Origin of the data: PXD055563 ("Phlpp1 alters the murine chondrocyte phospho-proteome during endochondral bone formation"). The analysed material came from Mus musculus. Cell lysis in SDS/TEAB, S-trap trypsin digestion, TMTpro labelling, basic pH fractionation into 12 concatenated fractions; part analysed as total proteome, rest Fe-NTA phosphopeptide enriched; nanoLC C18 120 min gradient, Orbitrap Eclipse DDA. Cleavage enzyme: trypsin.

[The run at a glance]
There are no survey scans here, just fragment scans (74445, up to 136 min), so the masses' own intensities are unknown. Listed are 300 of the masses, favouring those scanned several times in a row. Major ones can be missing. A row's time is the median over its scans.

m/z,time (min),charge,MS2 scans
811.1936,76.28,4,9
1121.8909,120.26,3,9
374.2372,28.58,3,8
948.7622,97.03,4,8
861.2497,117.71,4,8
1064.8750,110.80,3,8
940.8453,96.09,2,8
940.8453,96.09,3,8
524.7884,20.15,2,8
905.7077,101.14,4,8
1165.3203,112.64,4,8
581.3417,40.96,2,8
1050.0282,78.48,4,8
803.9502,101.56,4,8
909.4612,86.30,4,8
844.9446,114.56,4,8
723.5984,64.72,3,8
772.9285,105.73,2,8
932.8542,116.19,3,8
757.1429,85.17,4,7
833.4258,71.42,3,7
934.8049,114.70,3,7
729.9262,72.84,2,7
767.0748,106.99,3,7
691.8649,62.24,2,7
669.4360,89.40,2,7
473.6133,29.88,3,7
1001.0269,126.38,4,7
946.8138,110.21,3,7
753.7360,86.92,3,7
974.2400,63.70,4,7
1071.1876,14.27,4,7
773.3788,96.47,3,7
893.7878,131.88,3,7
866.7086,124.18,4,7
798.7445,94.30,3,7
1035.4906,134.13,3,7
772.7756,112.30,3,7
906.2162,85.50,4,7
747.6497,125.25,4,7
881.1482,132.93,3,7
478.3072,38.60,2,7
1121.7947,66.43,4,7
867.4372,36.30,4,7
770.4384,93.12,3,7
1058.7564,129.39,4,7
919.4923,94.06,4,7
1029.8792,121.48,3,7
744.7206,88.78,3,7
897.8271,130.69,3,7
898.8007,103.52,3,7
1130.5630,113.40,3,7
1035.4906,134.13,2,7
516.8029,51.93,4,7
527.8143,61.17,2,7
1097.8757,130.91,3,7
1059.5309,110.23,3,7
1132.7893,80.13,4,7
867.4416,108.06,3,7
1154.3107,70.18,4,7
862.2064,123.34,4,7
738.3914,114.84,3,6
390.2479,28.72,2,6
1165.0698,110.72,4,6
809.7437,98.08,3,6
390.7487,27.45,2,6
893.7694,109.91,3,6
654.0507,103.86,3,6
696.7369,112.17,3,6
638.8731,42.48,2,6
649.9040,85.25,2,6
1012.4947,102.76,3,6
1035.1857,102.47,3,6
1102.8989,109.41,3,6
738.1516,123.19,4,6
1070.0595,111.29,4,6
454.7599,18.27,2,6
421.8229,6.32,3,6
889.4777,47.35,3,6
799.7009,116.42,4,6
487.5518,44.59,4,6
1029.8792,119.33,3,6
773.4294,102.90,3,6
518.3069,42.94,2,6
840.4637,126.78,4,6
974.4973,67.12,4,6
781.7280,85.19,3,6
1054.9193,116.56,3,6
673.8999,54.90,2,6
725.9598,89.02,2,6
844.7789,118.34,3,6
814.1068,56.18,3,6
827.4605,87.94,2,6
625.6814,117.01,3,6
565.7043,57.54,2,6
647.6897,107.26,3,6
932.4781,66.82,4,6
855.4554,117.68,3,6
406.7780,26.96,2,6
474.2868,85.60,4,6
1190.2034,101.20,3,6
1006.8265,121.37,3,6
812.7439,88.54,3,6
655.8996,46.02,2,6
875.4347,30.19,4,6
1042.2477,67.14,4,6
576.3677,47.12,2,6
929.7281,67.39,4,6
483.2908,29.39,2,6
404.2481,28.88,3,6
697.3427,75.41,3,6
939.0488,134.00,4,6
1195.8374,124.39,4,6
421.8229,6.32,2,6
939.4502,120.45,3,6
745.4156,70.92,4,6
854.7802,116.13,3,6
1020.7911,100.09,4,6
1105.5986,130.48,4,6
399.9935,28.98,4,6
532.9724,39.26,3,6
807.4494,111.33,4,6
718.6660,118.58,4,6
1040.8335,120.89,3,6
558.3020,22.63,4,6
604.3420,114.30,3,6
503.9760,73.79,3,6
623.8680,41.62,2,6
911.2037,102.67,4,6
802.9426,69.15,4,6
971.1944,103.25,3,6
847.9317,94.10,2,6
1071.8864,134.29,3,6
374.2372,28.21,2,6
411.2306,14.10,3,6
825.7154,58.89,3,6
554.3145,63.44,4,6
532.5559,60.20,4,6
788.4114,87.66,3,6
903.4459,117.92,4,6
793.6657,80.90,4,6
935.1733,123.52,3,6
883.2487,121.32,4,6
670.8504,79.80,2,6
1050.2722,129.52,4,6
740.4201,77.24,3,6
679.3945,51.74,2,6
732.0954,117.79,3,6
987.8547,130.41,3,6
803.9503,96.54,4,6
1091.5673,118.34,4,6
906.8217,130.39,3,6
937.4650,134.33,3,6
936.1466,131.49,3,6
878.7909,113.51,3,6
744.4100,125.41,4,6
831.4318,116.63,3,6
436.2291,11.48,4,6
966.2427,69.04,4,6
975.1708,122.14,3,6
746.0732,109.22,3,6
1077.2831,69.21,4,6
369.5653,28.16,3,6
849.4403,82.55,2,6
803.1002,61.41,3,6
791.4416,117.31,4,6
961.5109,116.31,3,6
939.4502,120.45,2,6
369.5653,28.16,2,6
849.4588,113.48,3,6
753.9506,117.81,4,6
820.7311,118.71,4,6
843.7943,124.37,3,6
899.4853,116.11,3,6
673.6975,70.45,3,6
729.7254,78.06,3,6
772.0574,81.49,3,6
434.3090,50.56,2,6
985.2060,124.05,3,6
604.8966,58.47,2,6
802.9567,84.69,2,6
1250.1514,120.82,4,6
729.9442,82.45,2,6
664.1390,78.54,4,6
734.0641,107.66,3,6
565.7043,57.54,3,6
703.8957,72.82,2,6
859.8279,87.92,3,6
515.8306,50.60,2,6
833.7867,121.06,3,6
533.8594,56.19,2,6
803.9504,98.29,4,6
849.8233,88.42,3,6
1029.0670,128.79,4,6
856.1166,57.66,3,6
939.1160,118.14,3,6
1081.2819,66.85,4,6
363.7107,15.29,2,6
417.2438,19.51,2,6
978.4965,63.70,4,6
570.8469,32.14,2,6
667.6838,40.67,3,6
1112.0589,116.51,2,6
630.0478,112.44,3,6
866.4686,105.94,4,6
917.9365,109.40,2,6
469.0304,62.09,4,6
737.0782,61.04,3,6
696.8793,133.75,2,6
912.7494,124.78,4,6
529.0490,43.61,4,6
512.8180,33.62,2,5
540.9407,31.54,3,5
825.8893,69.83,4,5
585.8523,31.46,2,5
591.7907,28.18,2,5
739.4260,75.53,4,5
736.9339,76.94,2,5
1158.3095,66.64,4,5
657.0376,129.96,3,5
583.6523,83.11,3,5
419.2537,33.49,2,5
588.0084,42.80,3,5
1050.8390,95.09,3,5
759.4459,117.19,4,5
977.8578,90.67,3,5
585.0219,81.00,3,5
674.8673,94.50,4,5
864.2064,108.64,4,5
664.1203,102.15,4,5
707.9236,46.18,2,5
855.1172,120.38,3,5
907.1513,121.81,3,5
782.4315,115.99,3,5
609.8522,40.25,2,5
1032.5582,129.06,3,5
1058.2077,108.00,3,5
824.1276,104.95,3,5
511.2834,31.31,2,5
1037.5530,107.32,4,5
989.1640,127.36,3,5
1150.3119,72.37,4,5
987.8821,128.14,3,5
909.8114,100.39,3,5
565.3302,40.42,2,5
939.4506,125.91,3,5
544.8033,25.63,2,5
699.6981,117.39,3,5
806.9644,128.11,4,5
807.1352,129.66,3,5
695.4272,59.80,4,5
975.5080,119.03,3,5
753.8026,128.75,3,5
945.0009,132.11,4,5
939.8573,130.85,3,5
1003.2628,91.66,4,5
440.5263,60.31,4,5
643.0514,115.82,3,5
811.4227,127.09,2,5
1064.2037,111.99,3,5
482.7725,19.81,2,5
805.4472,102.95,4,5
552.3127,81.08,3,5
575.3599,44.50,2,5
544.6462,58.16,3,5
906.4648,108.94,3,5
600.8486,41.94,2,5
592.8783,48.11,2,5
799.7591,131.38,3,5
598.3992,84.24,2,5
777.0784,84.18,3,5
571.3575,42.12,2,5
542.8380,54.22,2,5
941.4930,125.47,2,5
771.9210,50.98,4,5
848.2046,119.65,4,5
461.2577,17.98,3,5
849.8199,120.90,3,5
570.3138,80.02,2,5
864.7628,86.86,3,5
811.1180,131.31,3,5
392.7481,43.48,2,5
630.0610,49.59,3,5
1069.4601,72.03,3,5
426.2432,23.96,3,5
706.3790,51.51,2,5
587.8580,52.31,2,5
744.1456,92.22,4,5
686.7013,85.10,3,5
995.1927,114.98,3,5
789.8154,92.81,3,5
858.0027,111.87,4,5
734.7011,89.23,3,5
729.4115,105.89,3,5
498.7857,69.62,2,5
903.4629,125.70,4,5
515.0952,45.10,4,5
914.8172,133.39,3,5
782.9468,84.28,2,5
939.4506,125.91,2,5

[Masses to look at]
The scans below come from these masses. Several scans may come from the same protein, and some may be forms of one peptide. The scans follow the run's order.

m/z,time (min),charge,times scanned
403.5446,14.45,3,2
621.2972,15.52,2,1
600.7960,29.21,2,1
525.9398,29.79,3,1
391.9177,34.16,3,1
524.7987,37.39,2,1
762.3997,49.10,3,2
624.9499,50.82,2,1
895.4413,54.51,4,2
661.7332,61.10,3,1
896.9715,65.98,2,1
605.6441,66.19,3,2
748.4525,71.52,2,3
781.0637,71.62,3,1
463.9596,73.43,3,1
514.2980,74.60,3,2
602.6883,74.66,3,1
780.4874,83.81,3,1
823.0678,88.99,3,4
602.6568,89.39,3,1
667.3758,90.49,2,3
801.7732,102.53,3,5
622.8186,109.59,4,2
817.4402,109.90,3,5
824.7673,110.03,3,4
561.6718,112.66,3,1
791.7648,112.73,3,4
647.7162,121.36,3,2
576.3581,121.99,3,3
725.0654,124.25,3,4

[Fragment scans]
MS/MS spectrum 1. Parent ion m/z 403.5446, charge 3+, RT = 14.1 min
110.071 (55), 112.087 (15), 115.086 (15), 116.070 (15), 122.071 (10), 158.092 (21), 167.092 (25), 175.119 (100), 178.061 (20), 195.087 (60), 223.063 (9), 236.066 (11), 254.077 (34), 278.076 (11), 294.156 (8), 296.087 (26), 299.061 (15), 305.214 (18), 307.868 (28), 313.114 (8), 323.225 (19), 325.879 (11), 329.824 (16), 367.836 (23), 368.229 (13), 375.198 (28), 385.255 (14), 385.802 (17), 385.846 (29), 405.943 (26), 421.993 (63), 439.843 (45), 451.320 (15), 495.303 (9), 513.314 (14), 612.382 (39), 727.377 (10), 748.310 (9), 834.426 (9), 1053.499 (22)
Best hit: [TMTpro]-REEDAER (40%)
Protein: Splicing factor U2AF 26 kDa subunit (U2af1l4, Q8BGJ9), if the peptide is right
Marked peaks: immonium R-NH3 = 112.09; y1-NH3 = 158.09; y1 = 175.12; cleaved tag = 305.21; y3 = 375.20; y6 = 748.31; b4 = 834.43

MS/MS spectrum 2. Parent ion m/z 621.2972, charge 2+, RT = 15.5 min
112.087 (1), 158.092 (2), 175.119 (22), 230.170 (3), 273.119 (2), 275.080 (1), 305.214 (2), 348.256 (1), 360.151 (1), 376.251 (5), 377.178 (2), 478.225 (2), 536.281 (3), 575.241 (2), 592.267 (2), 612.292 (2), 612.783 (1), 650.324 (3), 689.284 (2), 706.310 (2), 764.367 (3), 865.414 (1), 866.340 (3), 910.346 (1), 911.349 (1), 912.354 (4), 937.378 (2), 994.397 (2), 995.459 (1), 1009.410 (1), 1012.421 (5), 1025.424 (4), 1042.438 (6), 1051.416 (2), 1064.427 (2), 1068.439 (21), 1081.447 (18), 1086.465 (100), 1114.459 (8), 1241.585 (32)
Best hit: [TMTpro]-AC[Carbamidomethyl]NNTSDR (99%)
Protein: Inositol 1,4,5-trisphosphate-gated calcium channel ITPR1 (Itpr1, P11881)
Marked peaks: immonium R-NH3 = 112.09; y1-NH3 = 158.09; y1 = 175.12; y2-NH3 = 273.12; cleaved tag = 305.21; a1 = 348.26; y3-NH3 = 360.15; b1 = 376.25; y3 = 377.18; y4 = 478.23; b2 = 536.28; y5-NH3 = 575.24; y5 = 592.27; prec-H2O 2+ = 612.29; prec-NH3 2+ = 612.78; b3 = 650.32; y6-NH3 = 689.28; y6 = 706.31; b4 = 764.37; b5 = 865.41; y7 = 866.34; prec = 1241.59

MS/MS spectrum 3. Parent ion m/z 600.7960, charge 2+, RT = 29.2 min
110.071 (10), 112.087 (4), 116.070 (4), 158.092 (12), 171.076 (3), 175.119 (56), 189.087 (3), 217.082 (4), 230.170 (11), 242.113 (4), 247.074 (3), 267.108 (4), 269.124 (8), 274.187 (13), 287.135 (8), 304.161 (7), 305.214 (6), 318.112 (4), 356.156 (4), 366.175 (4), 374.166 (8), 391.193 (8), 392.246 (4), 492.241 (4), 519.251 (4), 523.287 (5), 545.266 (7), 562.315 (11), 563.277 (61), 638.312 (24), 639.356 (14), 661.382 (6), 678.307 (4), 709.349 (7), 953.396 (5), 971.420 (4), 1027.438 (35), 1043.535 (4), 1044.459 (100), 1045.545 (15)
Best hit: [TMTpro]-SMDATSER (99%)
Protein: Argininosuccinate lyase (Asl, Q91YI0)
Marked peaks: immonium R-NH3 = 112.09; y1-NH3 = 158.09; internal-TS-H2O = 171.08; y1 = 175.12; internal-TS = 189.09; internal-SE = 217.08; internal-MD = 247.07; y2-NH3 = 287.14; y2 = 304.16; cleaved tag = 305.21; internal-MDA = 318.11; y3-NH3 = 374.17; y3 = 391.19; b1 = 392.25; y4 = 492.24; b2 = 523.29; y5-H2O = 545.27; y5 = 563.28; b3 = 638.31; y6 = 678.31; b4 = 709.35

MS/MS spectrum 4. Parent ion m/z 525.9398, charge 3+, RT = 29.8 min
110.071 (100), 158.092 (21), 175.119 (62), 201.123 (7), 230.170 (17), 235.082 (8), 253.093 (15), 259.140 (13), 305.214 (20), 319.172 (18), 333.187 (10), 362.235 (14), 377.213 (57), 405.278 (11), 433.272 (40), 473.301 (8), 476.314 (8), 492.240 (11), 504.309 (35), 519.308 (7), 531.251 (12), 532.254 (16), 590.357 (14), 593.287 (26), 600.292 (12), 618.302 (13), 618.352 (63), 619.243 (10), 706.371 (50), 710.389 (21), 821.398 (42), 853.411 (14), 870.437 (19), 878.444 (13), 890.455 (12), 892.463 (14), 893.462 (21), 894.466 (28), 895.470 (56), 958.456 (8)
Best hit: [TMTpro]-GAANHDLTDTTR (99%)
Protein: DISP complex protein LRCH3 (Lrch3, Q8BVU0)
Marked peaks: immonium H = 110.07; y1-NH3 = 158.09; y1 = 175.12; internal-HD = 253.09; y2-NH3 = 259.14; cleaved tag = 305.21; b1 = 362.24; y3 = 377.21; a2 = 405.28; b2 = 433.27; a3 = 476.31; y4 = 492.24; b3 = 504.31; a4 = 590.36; y5 = 593.29; b4 = 618.35; y6 = 706.37; y7 = 821.40; b6-NH3 = 853.41; b6 = 870.44; y8 = 958.46

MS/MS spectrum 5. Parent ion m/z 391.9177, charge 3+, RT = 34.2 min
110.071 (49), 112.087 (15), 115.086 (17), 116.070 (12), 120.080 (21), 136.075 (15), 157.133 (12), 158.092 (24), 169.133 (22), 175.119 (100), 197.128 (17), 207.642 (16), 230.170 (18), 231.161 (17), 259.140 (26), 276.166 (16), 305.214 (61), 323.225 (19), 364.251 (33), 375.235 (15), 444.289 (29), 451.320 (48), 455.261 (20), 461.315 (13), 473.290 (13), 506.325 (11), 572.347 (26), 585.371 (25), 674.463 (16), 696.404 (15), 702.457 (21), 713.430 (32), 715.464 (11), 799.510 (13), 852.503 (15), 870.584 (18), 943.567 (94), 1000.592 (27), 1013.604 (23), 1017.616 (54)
Best hit: [TMTpro]-RQLPVTR (99%)
Protein: F-actin-capping protein subunit alpha-1 (Capza1, P47753) (or a close relative)
Marked peaks: immonium R-NH3 = 112.09; y1-NH3 = 158.09; y1 = 175.12; b1 2+ = 231.16; y2-NH3 = 259.14; y2 = 276.17; cleaved tag = 305.21; y3 = 375.24; y4-NH3 = 455.26; b1 = 461.32; b2-NH3 = 572.35; y5 = 585.37; a3 = 674.46; y6-NH3 = 696.40; b3 = 702.46; y6 = 713.43; b4 = 799.51

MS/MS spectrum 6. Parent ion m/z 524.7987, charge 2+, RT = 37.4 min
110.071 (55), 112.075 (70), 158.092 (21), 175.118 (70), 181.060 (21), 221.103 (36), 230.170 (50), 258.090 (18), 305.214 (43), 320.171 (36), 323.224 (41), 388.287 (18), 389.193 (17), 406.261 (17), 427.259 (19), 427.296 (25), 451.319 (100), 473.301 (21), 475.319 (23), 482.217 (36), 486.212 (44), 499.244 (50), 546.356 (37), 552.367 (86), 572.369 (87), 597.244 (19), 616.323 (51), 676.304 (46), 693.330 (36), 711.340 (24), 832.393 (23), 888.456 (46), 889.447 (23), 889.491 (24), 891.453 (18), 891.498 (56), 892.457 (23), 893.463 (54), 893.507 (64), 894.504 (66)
Best hit: [TMTpro]-VAAPC[Carbamidomethyl]AR (90%)
Protein: Xylosyltransferase 1 (Xylt1, F8VPK6)
Marked peaks: y1-NH3 = 158.09; y1 = 175.12; cleaved tag = 305.21; b2 = 475.32; y4-NH3 = 486.21; b3 = 546.36

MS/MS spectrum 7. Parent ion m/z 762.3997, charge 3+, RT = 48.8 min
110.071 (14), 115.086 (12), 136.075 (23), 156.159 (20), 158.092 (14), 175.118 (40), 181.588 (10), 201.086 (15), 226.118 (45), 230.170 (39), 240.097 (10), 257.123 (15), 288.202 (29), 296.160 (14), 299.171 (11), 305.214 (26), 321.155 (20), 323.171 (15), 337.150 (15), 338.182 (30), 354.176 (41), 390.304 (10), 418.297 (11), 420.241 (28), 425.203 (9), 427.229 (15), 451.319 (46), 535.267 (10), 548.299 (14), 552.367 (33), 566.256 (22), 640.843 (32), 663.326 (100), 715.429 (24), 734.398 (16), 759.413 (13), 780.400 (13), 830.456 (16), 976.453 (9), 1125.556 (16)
Best hit: IGQQPQQPGAPPQQDYTK[TMTpro] (90%)
Protein: Far upstream element-binding protein 2 (Khsrp, Q3U0V1)
Marked peaks: immonium Y = 136.08; internal-PGA = 226.12; b3 = 299.17; cleaved tag = 305.21; internal-PPQ = 323.17; internal-QQP = 354.18; b4 = 427.23; y1 = 451.32; y2 = 552.37; internal-PPQQD = 566.26; y8 2+ = 640.84; y3 = 715.43; b7 = 780.40; y4 = 830.46

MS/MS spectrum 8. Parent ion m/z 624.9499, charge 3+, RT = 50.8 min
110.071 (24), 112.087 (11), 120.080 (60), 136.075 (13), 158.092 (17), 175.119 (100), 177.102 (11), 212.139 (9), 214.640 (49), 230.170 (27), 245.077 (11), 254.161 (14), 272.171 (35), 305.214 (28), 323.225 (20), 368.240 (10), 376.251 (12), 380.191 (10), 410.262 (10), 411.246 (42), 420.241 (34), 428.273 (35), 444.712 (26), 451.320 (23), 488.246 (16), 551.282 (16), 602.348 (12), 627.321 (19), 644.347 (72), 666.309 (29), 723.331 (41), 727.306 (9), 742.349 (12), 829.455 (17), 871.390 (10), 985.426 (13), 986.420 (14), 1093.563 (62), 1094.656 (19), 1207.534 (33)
Best hit: [TMTpro]-DMDGFDEDSEPRR (99%)
Protein: 45 kDa calcium-binding protein (Sdf4, Q61112)
Marked peaks: immonium R-NH3 = 112.09; immonium F = 120.08; y1-NH3 = 158.09; y1 = 175.12; y3 2+ = 214.64; internal-DE = 245.08; internal-PR = 254.16; cleaved tag = 305.21; y6 2+ = 380.19; y3-H2O = 410.26; y3-NH3 = 411.25; b1 = 420.24; y3 = 428.27; y7 2+ = 444.71; b2 = 551.28; y5-NH3 = 627.32; y5 = 644.35; b3 = 666.31; b4 = 723.33; y12 2+ = 727.31; y6-NH3 = 742.35; y7-NH3 = 871.39; b6 = 985.43; y8-NH3 = 986.42; y10 = 1207.53

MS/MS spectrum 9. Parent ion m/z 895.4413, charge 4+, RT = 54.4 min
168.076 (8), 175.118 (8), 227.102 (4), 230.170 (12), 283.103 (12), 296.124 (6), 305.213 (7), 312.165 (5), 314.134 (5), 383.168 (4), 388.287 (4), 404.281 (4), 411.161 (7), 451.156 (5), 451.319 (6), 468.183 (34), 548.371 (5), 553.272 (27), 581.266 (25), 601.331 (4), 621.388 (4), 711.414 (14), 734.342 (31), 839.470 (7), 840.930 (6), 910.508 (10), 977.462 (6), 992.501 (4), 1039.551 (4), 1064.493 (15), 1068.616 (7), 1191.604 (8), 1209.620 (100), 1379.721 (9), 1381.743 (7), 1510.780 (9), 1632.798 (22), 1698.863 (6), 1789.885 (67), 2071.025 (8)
Best hit: [TMTpro]-EDK[TMTpro]SPSEESTTTTSPESISGSVPSSGSSGR (90%)
Protein: UV excision repair protein RAD23 homolog A (Rad23a, P54726)
Marked peaks: y1 = 175.12; cleaved tag = 305.21; y8 = 734.34; b10-H2O 2+ = 840.93; y11 = 977.46; b13-H2O 2+ = 992.50; y12 = 1064.49; b4 = 1068.62; b7 = 1381.74; b8 = 1510.78; b10 = 1698.86; b14-H2O = 2071.03

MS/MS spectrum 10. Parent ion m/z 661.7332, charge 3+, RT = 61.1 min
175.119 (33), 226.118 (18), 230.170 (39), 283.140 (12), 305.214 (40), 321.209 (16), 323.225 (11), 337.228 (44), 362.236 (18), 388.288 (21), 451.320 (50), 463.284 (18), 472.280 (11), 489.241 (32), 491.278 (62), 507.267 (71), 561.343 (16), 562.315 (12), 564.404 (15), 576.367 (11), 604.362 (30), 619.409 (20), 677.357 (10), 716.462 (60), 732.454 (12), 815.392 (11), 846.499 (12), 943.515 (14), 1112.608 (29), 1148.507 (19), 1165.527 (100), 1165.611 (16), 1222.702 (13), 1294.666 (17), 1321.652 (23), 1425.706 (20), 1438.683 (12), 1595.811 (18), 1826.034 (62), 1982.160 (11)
Best hit: [TMTpro]-GWEGTK[TMTpro]PPAK[TMTpro] (85%)
Protein: Breast cancer anti-estrogen resistance protein 1 (Bcar1, Q61140)
Marked peaks: cleaved tag = 305.21; b1 = 362.24; y1 = 451.32; y3 = 619.41; b3 = 677.36; y4 = 716.46

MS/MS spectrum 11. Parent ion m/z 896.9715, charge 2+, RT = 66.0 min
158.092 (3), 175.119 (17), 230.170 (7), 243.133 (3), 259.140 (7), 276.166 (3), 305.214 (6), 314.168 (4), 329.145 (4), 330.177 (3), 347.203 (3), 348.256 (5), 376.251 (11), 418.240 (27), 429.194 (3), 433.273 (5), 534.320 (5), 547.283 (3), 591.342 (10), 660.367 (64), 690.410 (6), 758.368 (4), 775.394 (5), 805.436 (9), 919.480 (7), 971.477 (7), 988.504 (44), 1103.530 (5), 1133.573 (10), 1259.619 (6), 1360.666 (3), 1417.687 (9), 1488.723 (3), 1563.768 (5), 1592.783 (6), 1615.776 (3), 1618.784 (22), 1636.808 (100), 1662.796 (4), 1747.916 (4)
Best hit: [TMTpro]-AGTGVDNVDLEAATR (99%)
Protein: D-3-phosphoglycerate dehydrogenase (Phgdh, Q61753)
Marked peaks: y1-NH3 = 158.09; y1 = 175.12; internal-LE = 243.13; y2-NH3 = 259.14; y2 = 276.17; cleaved tag = 305.21; internal-LEA = 314.17; internal-VDN = 329.15; y3-NH3 = 330.18; y3 = 347.20; a1 = 348.26; b1 = 376.25; y4 = 418.24; b2 = 433.27; b3 = 534.32; y5 = 547.28; b4 = 591.34; y6 = 660.37; b5 = 690.41; y7-NH3 = 758.37; y7 = 775.39; b6 = 805.44; b7 = 919.48; y9-NH3 = 971.48; y9 = 988.50; y10 = 1103.53; b9 = 1133.57; y12 = 1259.62; y13 = 1360.67; y14 = 1417.69

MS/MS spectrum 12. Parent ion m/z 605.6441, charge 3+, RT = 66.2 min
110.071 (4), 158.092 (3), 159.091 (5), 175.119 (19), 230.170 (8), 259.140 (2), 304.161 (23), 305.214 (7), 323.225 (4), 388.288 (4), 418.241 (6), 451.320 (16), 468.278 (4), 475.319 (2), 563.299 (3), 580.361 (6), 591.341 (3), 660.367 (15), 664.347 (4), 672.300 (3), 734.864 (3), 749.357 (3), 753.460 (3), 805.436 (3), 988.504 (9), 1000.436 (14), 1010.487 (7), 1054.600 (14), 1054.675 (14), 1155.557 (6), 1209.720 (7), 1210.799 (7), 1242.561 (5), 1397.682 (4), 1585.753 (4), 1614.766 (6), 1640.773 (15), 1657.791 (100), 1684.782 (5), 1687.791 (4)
Best hit: [TMTpro]-AGTGVDNVDLEAATR plus a sodium ion in place of a proton (+21.982 Da), site not determined (40%)
Protein: D-3-phosphoglycerate dehydrogenase (Phgdh, Q61753), if the peptide is right
Marked peaks: y1-NH3 = 158.09; y1 = 175.12; y2-NH3 = 259.14; cleaved tag = 305.21; y4 = 418.24; b4 = 591.34; y6 = 660.37; y9 = 988.50; b9 = 1155.56; b11 = 1397.68

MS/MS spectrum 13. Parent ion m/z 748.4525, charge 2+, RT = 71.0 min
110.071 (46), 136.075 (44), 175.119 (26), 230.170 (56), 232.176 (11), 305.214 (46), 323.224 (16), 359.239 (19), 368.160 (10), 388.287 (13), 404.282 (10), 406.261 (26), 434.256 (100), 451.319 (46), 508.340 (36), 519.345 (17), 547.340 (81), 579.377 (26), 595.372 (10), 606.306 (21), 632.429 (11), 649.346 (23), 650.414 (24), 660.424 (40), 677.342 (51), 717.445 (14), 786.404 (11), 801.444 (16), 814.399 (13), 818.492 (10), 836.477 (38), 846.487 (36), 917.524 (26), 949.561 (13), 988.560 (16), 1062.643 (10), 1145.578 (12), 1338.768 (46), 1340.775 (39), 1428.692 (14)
Best hit: [TMTpro]-ELIGEAAGK[TMTpro] (99%)
Protein: Argininosuccinate lyase (Asl, Q91YI0)
Marked peaks: cleaved tag = 305.21; a1 = 406.26; b1 = 434.26; y1 = 451.32; y2 = 508.34; a2 = 519.35; b2 = 547.34; y3 = 579.38; a3 = 632.43; y4 = 650.41; b3 = 660.42; b4 = 717.45; a5 = 818.49; y6 = 836.48; b5 = 846.49; b6 = 917.52; y7 = 949.56; b7 = 988.56; y8 = 1062.64
Likely co-fragmented peptide: [TMTpro]-EDGAHPADTQDVVEDALR [z=3] - y1 = 175.12; y3 = 359.24; b3 = 606.31; b4 = 677.34; y7 = 801.44; b5 = 814.40; y10 = 1145.58; y13 = 1428.69

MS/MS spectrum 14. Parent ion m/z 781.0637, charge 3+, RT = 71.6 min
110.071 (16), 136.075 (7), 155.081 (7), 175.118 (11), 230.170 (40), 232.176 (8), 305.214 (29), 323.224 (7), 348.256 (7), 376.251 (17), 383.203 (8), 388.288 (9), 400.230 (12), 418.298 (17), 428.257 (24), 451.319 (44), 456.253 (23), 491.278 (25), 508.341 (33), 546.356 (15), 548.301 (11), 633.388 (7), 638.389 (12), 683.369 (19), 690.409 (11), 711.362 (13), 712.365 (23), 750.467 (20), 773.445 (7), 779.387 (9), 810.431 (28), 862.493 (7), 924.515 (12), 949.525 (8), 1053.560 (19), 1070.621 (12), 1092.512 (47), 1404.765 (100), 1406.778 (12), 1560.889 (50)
Best hit: [TMTpro]-LQSGTASATQPSETFMPQR (99%)
Protein: T-box transcription factor TBX15 (Tbx15, O70306)
Marked peaks: y1 = 175.12; cleaved tag = 305.21; y3-NH3 = 383.20; y3 = 400.23; b1 = 418.30; b2 = 546.36; b3 = 633.39; b4 = 690.41; b5-H2O = 773.45; y6 = 779.39; b6 = 862.49; b7 = 949.53; y9 = 1092.51

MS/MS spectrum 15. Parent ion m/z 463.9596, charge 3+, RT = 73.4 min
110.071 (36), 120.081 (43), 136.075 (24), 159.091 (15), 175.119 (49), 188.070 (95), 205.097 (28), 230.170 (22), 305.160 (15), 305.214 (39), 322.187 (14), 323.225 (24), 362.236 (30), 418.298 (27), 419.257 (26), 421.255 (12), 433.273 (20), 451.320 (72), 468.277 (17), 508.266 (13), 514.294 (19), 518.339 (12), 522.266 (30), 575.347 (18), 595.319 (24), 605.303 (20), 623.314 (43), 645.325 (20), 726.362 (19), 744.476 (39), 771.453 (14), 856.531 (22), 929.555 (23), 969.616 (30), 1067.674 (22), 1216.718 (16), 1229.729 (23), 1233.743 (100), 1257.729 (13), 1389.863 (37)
Best hit: [TMTpro]-RGQPLLVFR (99%)
Protein: D-3-phosphoglycerate dehydrogenase (Phgdh, Q61753)
Marked peaks: immonium F = 120.08; y1 = 175.12; y2-NH3 = 305.16; cleaved tag = 305.21; y2 = 322.19; y3 = 421.26; b2 = 518.34; y6 = 744.48; b5 = 856.53; y8 = 929.56; b6 = 969.62; prec = 1389.86

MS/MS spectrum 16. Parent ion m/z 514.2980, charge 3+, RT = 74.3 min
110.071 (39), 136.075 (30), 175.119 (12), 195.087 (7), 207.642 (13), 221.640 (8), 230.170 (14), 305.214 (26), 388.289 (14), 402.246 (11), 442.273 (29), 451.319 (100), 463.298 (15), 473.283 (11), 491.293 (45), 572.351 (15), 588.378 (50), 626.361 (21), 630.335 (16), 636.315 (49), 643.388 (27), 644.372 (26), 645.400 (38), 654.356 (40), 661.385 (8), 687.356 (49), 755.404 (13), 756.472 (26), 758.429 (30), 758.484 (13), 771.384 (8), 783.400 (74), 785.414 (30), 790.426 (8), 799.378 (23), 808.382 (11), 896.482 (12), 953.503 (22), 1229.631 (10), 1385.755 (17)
Best hit: [TMTpro]-WYELGHK[TMTpro] (99%)
Protein: Aspartyl/asparaginyl beta-hydroxylase (Asph, Q8BSY0)
Marked peaks: immonium H = 110.07; immonium Y = 136.08; internal-GH = 195.09; cleaved tag = 305.21; y1 = 451.32; a1 = 463.30; b1 = 491.29; y2 = 588.38; a2 = 626.36; y3 = 645.40; b2 = 654.36; a3 = 755.40; y4 = 758.48; b3 = 783.40; b4 = 896.48; b5 = 953.50

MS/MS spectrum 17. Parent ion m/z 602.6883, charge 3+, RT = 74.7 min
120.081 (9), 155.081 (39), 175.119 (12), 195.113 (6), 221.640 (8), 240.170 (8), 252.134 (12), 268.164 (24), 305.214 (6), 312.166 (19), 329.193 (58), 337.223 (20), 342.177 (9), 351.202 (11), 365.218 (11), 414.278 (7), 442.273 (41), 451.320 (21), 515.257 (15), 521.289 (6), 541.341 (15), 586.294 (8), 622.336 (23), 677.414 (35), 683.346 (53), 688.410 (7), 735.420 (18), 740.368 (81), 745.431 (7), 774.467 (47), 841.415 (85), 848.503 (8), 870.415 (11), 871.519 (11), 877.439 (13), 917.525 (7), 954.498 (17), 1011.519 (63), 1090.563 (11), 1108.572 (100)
Best hit: [TMTpro]-SETILSPPPEK[TMTpro] (99%)
Protein: Core histone macro-H2A.2 (Macroh2a2, Q8CCK0)
Marked peaks: cleaved tag = 305.21; y1 = 451.32; b2 = 521.29; b3 = 622.34; y3 = 677.41; b4 = 735.42; y4 = 774.47; b5 = 848.50; y5 = 871.52; b6-H2O = 917.53

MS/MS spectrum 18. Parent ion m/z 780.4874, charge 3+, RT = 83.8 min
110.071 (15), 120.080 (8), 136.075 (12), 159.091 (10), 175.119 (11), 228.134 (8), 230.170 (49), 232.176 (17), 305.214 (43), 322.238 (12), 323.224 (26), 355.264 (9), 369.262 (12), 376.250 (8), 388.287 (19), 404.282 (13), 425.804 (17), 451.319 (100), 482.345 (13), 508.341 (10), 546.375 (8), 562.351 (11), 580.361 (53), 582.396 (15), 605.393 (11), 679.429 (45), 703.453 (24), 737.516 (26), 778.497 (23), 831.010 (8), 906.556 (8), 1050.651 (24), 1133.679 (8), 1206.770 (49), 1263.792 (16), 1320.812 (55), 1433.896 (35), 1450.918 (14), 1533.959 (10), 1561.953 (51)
Best hit: [TMTpro]-K[TMTpro]ILQDGGLQVVEK[TMTpro] (99%)
Protein: D-3-phosphoglycerate dehydrogenase (Phgdh, Q61753)
Marked peaks: internal-QV = 228.13; cleaved tag = 305.21; b1 2+ = 369.26; b2 2+ = 425.80; y1 = 451.32; b3 2+ = 482.35; b4 2+ = 546.38; y2-H2O = 562.35; y2 = 580.36; y3 = 679.43; b1 = 737.52; y4 = 778.50; b10 2+ = 831.01; y5 = 906.56; y8 = 1133.68; b5 = 1206.77; b6 = 1263.79; b7 = 1320.81; b8 = 1433.90; a9 = 1533.96; b9 = 1561.95

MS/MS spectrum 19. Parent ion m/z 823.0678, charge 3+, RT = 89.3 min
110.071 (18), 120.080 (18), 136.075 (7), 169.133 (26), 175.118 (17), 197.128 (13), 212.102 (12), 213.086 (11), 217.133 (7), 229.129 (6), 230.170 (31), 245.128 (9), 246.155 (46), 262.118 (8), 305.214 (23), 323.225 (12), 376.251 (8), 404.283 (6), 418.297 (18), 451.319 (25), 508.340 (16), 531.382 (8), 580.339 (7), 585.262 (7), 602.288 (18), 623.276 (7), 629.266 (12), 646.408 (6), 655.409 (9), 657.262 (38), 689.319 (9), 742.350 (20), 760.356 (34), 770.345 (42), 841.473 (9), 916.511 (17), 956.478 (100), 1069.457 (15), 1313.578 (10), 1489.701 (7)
Best hit: unidentified

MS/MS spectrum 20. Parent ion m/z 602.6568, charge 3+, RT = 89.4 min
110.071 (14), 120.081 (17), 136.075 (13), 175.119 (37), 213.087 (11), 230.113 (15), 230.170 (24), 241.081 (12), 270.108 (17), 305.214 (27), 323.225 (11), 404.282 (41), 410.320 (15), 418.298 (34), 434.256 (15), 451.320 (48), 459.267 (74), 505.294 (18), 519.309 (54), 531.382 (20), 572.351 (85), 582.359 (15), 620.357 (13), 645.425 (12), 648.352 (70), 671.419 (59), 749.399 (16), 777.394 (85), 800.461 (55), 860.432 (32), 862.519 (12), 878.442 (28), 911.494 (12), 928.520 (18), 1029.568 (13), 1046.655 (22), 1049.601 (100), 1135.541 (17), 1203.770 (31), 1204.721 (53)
Best hit: [TMTpro]-VDEETQEVLGNLR (99%)
Protein: 45 kDa calcium-binding protein (Sdf4, Q61112)
Marked peaks: y1 = 175.12; internal-TQ = 230.11; cleaved tag = 305.21; b1 = 404.28; y4 = 459.27; b2 = 519.31; y5 = 572.35; a3 = 620.36; b3 = 648.35; y6 = 671.42; a4 = 749.40; b4 = 777.39; y7 = 800.46; b5-H2O = 860.43; b5 = 878.44; y8-NH3 = 911.49; y8 = 928.52; y9 = 1029.57; b7 = 1135.54

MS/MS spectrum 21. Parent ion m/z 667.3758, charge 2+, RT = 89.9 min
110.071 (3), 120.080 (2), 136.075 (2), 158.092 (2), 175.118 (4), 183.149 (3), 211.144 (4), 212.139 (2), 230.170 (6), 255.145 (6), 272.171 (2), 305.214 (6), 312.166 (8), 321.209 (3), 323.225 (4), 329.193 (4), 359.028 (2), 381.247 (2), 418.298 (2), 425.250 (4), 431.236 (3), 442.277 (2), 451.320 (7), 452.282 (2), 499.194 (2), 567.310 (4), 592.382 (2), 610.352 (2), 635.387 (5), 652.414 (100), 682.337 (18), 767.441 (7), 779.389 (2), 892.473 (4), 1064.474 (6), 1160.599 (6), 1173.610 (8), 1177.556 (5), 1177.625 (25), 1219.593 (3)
Best hit: [TMTpro]-FDDPLLGPR (99%)
Protein: Leucine--tRNA ligase, cytoplasmic (Lars1, Q8BMJ2)
Marked peaks: immonium F = 120.08; y1-NH3 = 158.09; y1 = 175.12; internal-PL-CO = 183.15; internal-PL = 211.14; y2-NH3 = 255.15; y2 = 272.17; cleaved tag = 305.21; y3-NH3 = 312.17; y3 = 329.19; internal-PLLG = 381.25; y4-NH3 = 425.25; y4 = 442.28; b1 = 452.28; b2 = 567.31; y6-NH3 = 635.39; y6 = 652.41; b3 = 682.34; y7 = 767.44; b4 = 779.39; b5 = 892.47

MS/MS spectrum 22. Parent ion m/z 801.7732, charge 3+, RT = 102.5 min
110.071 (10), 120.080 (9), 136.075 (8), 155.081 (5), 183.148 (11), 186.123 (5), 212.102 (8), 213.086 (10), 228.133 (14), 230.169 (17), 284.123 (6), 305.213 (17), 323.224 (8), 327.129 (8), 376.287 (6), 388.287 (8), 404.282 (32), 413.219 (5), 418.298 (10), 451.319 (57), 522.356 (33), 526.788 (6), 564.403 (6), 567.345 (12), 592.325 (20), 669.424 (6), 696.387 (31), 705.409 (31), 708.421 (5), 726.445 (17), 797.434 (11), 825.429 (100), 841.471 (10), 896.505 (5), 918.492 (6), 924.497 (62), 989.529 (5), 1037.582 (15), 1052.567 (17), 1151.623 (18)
Best hit: [TMTpro]-VYEEVLNVTPNDGFAK[TMTpro] (99%)
Protein: Aspartyl/asparaginyl beta-hydroxylase (Asph, Q8BSY0)
Marked peaks: immonium F = 120.08; immonium Y = 136.08; internal-PN = 212.10; internal-LN = 228.13; cleaved tag = 305.21; internal-PND = 327.13; a1 = 376.29; b1 = 404.28; y1 = 451.32; y2 = 522.36; y7 2+ = 526.79; b2 = 567.35; y3 = 669.42; b3 = 696.39; y4 = 726.45; a4 = 797.43; b4 = 825.43; y5 = 841.47; a5 = 896.51; b5 = 924.50; b6 = 1037.58; y7 = 1052.57; b7 = 1151.62

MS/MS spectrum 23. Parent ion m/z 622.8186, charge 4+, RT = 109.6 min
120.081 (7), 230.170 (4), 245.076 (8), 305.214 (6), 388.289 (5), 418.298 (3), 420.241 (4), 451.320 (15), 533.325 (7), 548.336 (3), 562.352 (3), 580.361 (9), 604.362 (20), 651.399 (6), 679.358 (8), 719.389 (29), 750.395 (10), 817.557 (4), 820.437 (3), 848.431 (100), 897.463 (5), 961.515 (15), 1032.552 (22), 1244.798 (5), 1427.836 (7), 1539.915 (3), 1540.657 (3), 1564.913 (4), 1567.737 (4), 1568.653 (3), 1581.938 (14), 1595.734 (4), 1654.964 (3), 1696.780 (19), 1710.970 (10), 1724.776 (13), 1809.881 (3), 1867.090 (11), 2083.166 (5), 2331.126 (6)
Best hit: [TMTpro]-STGEAFVQFASQEIAEK[TMTpro] and a calcium ion in place of two protons (+37.947 Da), position not fixed by the fragments (40%)
Protein: Heterogeneous nuclear ribonucleoprotein H (Hnrnph1, O35737) (or a close relative), if the peptide is right
Marked peaks: immonium F = 120.08; cleaved tag = 305.21; y1 = 451.32; y2-H2O = 562.35; y2 = 580.36; y3 = 651.40; b4 = 679.36; b5 = 750.40; b6 = 897.46; a13 = 1696.78; b13 = 1724.78

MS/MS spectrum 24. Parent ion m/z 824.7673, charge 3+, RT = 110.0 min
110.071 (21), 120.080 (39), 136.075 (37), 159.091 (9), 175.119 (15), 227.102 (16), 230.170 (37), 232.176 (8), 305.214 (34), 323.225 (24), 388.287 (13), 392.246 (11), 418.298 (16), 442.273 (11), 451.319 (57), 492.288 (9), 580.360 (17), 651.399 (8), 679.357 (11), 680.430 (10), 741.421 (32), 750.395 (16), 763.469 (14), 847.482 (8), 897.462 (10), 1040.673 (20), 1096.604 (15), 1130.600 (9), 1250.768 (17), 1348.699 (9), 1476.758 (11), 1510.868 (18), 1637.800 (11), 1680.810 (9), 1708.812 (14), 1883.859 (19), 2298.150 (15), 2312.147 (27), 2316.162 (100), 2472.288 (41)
Best hit: [TMTpro]-STGEAFVQFASQEIAEK[TMTpro] and a sodium ion in place of a proton (+21.982 Da), position not fixed by the fragments (90%)
Protein: Heterogeneous nuclear ribonucleoprotein H (Hnrnph1, O35737) (or a close relative)
Marked peaks: immonium F = 120.08; cleaved tag = 305.21; b1 = 392.25; y1 = 451.32; y2 = 580.36; y3 = 651.40; b4 = 679.36; b5 = 750.40; b6 = 897.46; y7 = 1130.60; y9 = 1348.70; y10 = 1476.76; a13 = 1680.81; b13 = 1708.81; prec = 2472.29

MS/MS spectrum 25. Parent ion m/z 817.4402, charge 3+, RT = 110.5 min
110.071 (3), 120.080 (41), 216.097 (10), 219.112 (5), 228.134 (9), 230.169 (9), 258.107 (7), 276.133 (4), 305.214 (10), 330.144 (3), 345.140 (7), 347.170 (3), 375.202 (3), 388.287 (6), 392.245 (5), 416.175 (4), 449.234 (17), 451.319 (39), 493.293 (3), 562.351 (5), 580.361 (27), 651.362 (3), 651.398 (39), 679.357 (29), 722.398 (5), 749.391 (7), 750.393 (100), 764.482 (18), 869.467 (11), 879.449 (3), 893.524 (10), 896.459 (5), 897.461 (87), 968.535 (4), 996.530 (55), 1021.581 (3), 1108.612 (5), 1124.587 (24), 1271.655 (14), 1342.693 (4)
Compared with scan 24, the neutral mass is about 21.98 Da lighter. Recurring here: that scan's b1, b4, b5, b6, y1, y2 and y3. Shifted by that mass: that scan's y7 to 1108.61.
Best hit: [TMTpro]-STGEAFVQFASQEIAEK[TMTpro] (99%)
Protein: Heterogeneous nuclear ribonucleoprotein H (Hnrnph1, O35737) (or a close relative)
Marked peaks: immonium F = 120.08; internal-SQ = 216.10; internal-AF = 219.11; internal-VQ = 228.13; internal-QE = 258.11; internal-QF = 276.13; cleaved tag = 305.21; internal-SQE = 345.14; internal-QFA = 347.17; internal-FVQ = 375.20; b1 = 392.25; internal-ASQE = 416.18; y1 = 451.32; b2 = 493.29; y2-H2O = 562.35; y2 = 580.36; a4 = 651.36; y3 = 651.40; b4 = 679.36; a5 = 722.40; b5 = 750.39; y4 = 764.48; a6 = 869.47; b6-H2O = 879.45; y5 = 893.52; b6 = 897.46; a7 = 968.54; b7 = 996.53; y6 = 1021.58; y7 = 1108.61; b8 = 1124.59; b9 = 1271.66; b10 = 1342.69

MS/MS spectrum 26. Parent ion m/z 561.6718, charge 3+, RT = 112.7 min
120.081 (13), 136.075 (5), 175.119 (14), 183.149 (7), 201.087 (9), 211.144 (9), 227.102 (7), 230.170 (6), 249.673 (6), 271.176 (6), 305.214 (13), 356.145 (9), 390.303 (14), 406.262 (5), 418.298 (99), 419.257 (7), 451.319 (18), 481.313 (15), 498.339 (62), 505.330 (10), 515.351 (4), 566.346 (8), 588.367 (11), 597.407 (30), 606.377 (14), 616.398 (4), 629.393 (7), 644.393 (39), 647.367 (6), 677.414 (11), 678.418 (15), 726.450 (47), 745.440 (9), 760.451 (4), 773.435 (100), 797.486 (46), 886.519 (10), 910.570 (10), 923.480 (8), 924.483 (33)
Best hit: [TMTpro]-LPEELAEVPLIR (99%)
Protein: DISP complex protein LRCH3 (Lrch3, Q8BVU0)
Marked peaks: y1 = 175.12; internal-PL-CO = 183.15; internal-AE = 201.09; internal-PL = 211.14; internal-PE = 227.10; y4 2+ = 249.67; y2-NH3 = 271.18; cleaved tag = 305.21; internal-PEE = 356.15; a1 = 390.30; b1 = 418.30; y4-NH3 = 481.31; y4 = 498.34; b2 = 515.35; y5 = 597.41; a3 = 616.40; b3 = 644.39; y6 = 726.45; a4 = 745.44; b4 = 773.44; y7 = 797.49; b5 = 886.52; y8 = 910.57

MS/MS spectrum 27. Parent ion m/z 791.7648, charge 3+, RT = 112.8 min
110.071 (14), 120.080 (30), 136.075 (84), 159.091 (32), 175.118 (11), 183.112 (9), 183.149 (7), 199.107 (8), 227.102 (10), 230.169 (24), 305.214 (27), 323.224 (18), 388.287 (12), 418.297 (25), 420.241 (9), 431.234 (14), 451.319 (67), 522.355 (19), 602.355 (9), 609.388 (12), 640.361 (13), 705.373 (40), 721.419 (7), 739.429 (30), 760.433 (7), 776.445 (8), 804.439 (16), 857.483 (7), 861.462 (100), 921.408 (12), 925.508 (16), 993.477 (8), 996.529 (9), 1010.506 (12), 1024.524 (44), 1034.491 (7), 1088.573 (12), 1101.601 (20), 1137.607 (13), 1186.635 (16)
Best hit: [TMTpro]-N[Deamidated]DLGVGYLLLGDNDSAK[TMTpro] (99%)
Protein: Aspartyl/asparaginyl beta-hydroxylase (Asph, Q8BSY0)
Marked peaks: immonium Y = 136.08; cleaved tag = 305.21; b1 = 420.24; y1 = 451.32; y2 = 522.36; y3 = 609.39; b4 = 705.37; a5 = 776.45; b5 = 804.44; b6 = 861.46; y7-NH3 = 993.48; a7 = 996.53; y7 = 1010.51; b7 = 1024.52; b8 = 1137.61

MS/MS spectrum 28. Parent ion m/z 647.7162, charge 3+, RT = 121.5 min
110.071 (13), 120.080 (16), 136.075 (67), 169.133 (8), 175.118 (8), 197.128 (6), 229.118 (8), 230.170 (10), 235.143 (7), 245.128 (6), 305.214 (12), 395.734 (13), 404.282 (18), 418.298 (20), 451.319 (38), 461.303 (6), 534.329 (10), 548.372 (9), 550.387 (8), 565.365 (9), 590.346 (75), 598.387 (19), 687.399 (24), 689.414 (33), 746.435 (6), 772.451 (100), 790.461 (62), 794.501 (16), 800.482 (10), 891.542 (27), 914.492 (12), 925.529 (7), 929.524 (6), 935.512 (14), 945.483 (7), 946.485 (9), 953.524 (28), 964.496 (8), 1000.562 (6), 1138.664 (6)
Best hit: [TMTpro]-LGDPLEAFPVFK[TMTpro] (99%)
Protein: N-alpha-acetyltransferase 40 (Naa40, Q8VE10)
Marked peaks: immonium F = 120.08; cleaved tag = 305.21; b1 = 418.30; y1 = 451.32; b3 = 590.35; y2 = 598.39; b4 = 687.40; y4 = 794.50; b5 = 800.48; b6 = 929.52; b7 = 1000.56

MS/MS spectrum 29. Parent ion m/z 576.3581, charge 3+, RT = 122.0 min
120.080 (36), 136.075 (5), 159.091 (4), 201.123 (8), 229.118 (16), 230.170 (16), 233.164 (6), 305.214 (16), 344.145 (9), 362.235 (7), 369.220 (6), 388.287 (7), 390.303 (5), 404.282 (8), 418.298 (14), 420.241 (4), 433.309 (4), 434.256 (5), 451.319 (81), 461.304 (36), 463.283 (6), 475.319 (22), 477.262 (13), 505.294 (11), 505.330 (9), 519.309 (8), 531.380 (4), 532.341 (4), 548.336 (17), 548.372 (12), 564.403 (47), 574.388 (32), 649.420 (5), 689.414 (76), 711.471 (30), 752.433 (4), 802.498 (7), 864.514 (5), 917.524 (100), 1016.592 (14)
Best hit: [TMTpro]-GVIDLDVFLK[TMTpro] (99%)
Protein: Tumor susceptibility gene 101 protein (Tsg101, Q61187)
Marked peaks: immonium F = 120.08; internal-ID-CO = 201.12; internal-ID = 229.12; cleaved tag = 305.21; internal-DLD = 344.15; b1 = 362.24; a2 = 433.31; y1 = 451.32; b2 = 461.30; y5 2+ = 463.28; y2 = 564.40; b3 = 574.39; b4 = 689.41; y3 = 711.47; b5 = 802.50; b6 = 917.52; b7 = 1016.59

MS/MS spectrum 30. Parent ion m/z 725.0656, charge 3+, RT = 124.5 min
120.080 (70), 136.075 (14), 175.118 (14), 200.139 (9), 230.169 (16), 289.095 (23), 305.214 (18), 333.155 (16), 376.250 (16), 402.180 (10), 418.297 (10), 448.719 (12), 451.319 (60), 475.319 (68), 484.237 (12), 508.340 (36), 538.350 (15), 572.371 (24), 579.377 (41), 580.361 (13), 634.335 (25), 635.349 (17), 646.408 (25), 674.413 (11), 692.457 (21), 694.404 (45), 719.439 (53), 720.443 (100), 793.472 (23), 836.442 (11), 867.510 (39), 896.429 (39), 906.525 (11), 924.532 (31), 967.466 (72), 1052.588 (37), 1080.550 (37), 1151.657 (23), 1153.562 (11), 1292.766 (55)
Best hit: [TMTpro]-EEAFDAIC[Carbamidomethyl]QLIAGK[TMTpro] (99%)
Protein: Tubulin polymerization-promoting protein family member 3 (Tppp3, Q9CRB6)
Marked peaks: immonium F = 120.08; cleaved tag = 305.21; internal-IC[Carbamidomethyl]Q = 402.18; y1 = 451.32; y2 = 508.34; y3 = 579.38; b3 = 634.34; y4 = 692.46; b5 = 896.43; b6 = 967.47; b7 = 1080.55

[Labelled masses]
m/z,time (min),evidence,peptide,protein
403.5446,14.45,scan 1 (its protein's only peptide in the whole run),[TMTpro]-REEDAER (only a guess),"U2af1l4, if the peptide is right (rests on one peptide)"
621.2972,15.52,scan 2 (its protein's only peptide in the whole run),[TMTpro]-AC[Carbamidomethyl]NNTSDR,Itpr1 (rests on one peptide)
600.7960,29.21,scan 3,[TMTpro]-SMDATSER,Asl
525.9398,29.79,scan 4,[TMTpro]-GAANHDLTDTTR,Lrch3
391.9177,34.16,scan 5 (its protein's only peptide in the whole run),[TMTpro]-RQLPVTR,Capza1 (or a close relative) (rests on one peptide)
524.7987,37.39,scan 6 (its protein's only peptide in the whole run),[TMTpro]-VAAPC[Carbamidomethyl]AR,Xylt1 (rests on one peptide)
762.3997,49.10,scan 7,IGQQPQQPGAPPQQDYTK[TMTpro],Khsrp
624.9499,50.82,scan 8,[TMTpro]-DMDGFDEDSEPRR,Sdf4
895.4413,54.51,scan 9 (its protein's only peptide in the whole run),[TMTpro]-EDK[TMTpro]SPSEESTTTTSPESISGSVPSSGSSGR,Rad23a (rests on one peptide)
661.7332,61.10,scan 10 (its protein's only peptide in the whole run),[TMTpro]-GWEGTK[TMTpro]PPAK[TMTpro],Bcar1 (rests on one peptide)
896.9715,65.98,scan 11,[TMTpro]-AGTGVDNVDLEAATR,Phgdh
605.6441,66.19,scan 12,"[TMTpro]-AGTGVDNVDLEAATR plus a sodium ion in place of a proton (+21.982 Da), site not determined (only a guess)","Phgdh, if the peptide is right"
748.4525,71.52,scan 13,[TMTpro]-ELIGEAAGK[TMTpro],Asl
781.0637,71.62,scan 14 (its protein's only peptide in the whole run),[TMTpro]-LQSGTASATQPSETFMPQR,Tbx15 (rests on one peptide)
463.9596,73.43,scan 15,[TMTpro]-RGQPLLVFR,Phgdh
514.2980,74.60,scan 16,[TMTpro]-WYELGHK[TMTpro],Asph
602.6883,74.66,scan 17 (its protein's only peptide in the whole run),[TMTpro]-SETILSPPPEK[TMTpro],Macroh2a2 (rests on one peptide)
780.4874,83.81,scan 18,[TMTpro]-K[TMTpro]ILQDGGLQVVEK[TMTpro],Phgdh
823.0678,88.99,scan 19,unknown,-
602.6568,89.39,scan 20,[TMTpro]-VDEETQEVLGNLR,Sdf4
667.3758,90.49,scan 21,[TMTpro]-FDDPLLGPR,Lars1
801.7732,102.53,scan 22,[TMTpro]-VYEEVLNVTPNDGFAK[TMTpro],Asph
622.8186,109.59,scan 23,[TMTpro]-STGEAFVQFASQEIAEK[TMTpro] with a calcium ion in place of two protons (+37.947 Da); the site is not settled (only a guess),"Hnrnph1 (or a close relative), if the peptide is right"
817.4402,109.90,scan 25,[TMTpro]-STGEAFVQFASQEIAEK[TMTpro],Hnrnph1 (or a close relative)
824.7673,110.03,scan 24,"[TMTpro]-STGEAFVQFASQEIAEK[TMTpro] plus a sodium ion in place of a proton (+21.982 Da), site not determined",Hnrnph1 (or a close relative)
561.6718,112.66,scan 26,[TMTpro]-LPEELAEVPLIR,Lrch3
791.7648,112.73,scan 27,[TMTpro]-N[Deamidated]DLGVGYLLLGDNDSAK[TMTpro],Asph
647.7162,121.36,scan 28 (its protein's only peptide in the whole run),[TMTpro]-LGDPLEAFPVFK[TMTpro],Naa40 (rests on one peptide)
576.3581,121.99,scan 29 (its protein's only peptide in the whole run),[TMTpro]-GVIDLDVFLK[TMTpro],Tsg101 (rests on one peptide)
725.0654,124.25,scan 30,[TMTpro]-EEAFDAIC[Carbamidomethyl]QLIAGK[TMTpro],Tppp3

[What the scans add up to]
- Scans 3 and 13: 2 peptides of Argininosuccinate lyase (Asl, Q91YI0). These scans cover residues 98-106 and 229-236 of its 464 residues.
- Scans 4 and 26: 2 peptides of DISP complex protein LRCH3 (Lrch3, Q8BVU0). These scans cover residues 75-86 and 211-222 of its 778 residues.
- Scans 8 and 20: 2 peptides of 45 kDa calcium-binding protein (Sdf4, Q61112). These scans cover residues 85-97 and 188-200 of its 361 residues.
- Scans 11, 15 and 18: 3 peptides of D-3-phosphoglycerate dehydrogenase (Phgdh, Q61753). These scans cover residues 21-33, 76-90 and 461-469 of its 533 residues. Scan 12 may belong here too.
- Scans 16, 22 and 27: 3 peptides of Aspartyl/asparaginyl beta-hydroxylase (Asph, Q8BSY0). These scans cover residues 441-457, 459-474 and 529-535 of its 741 residues.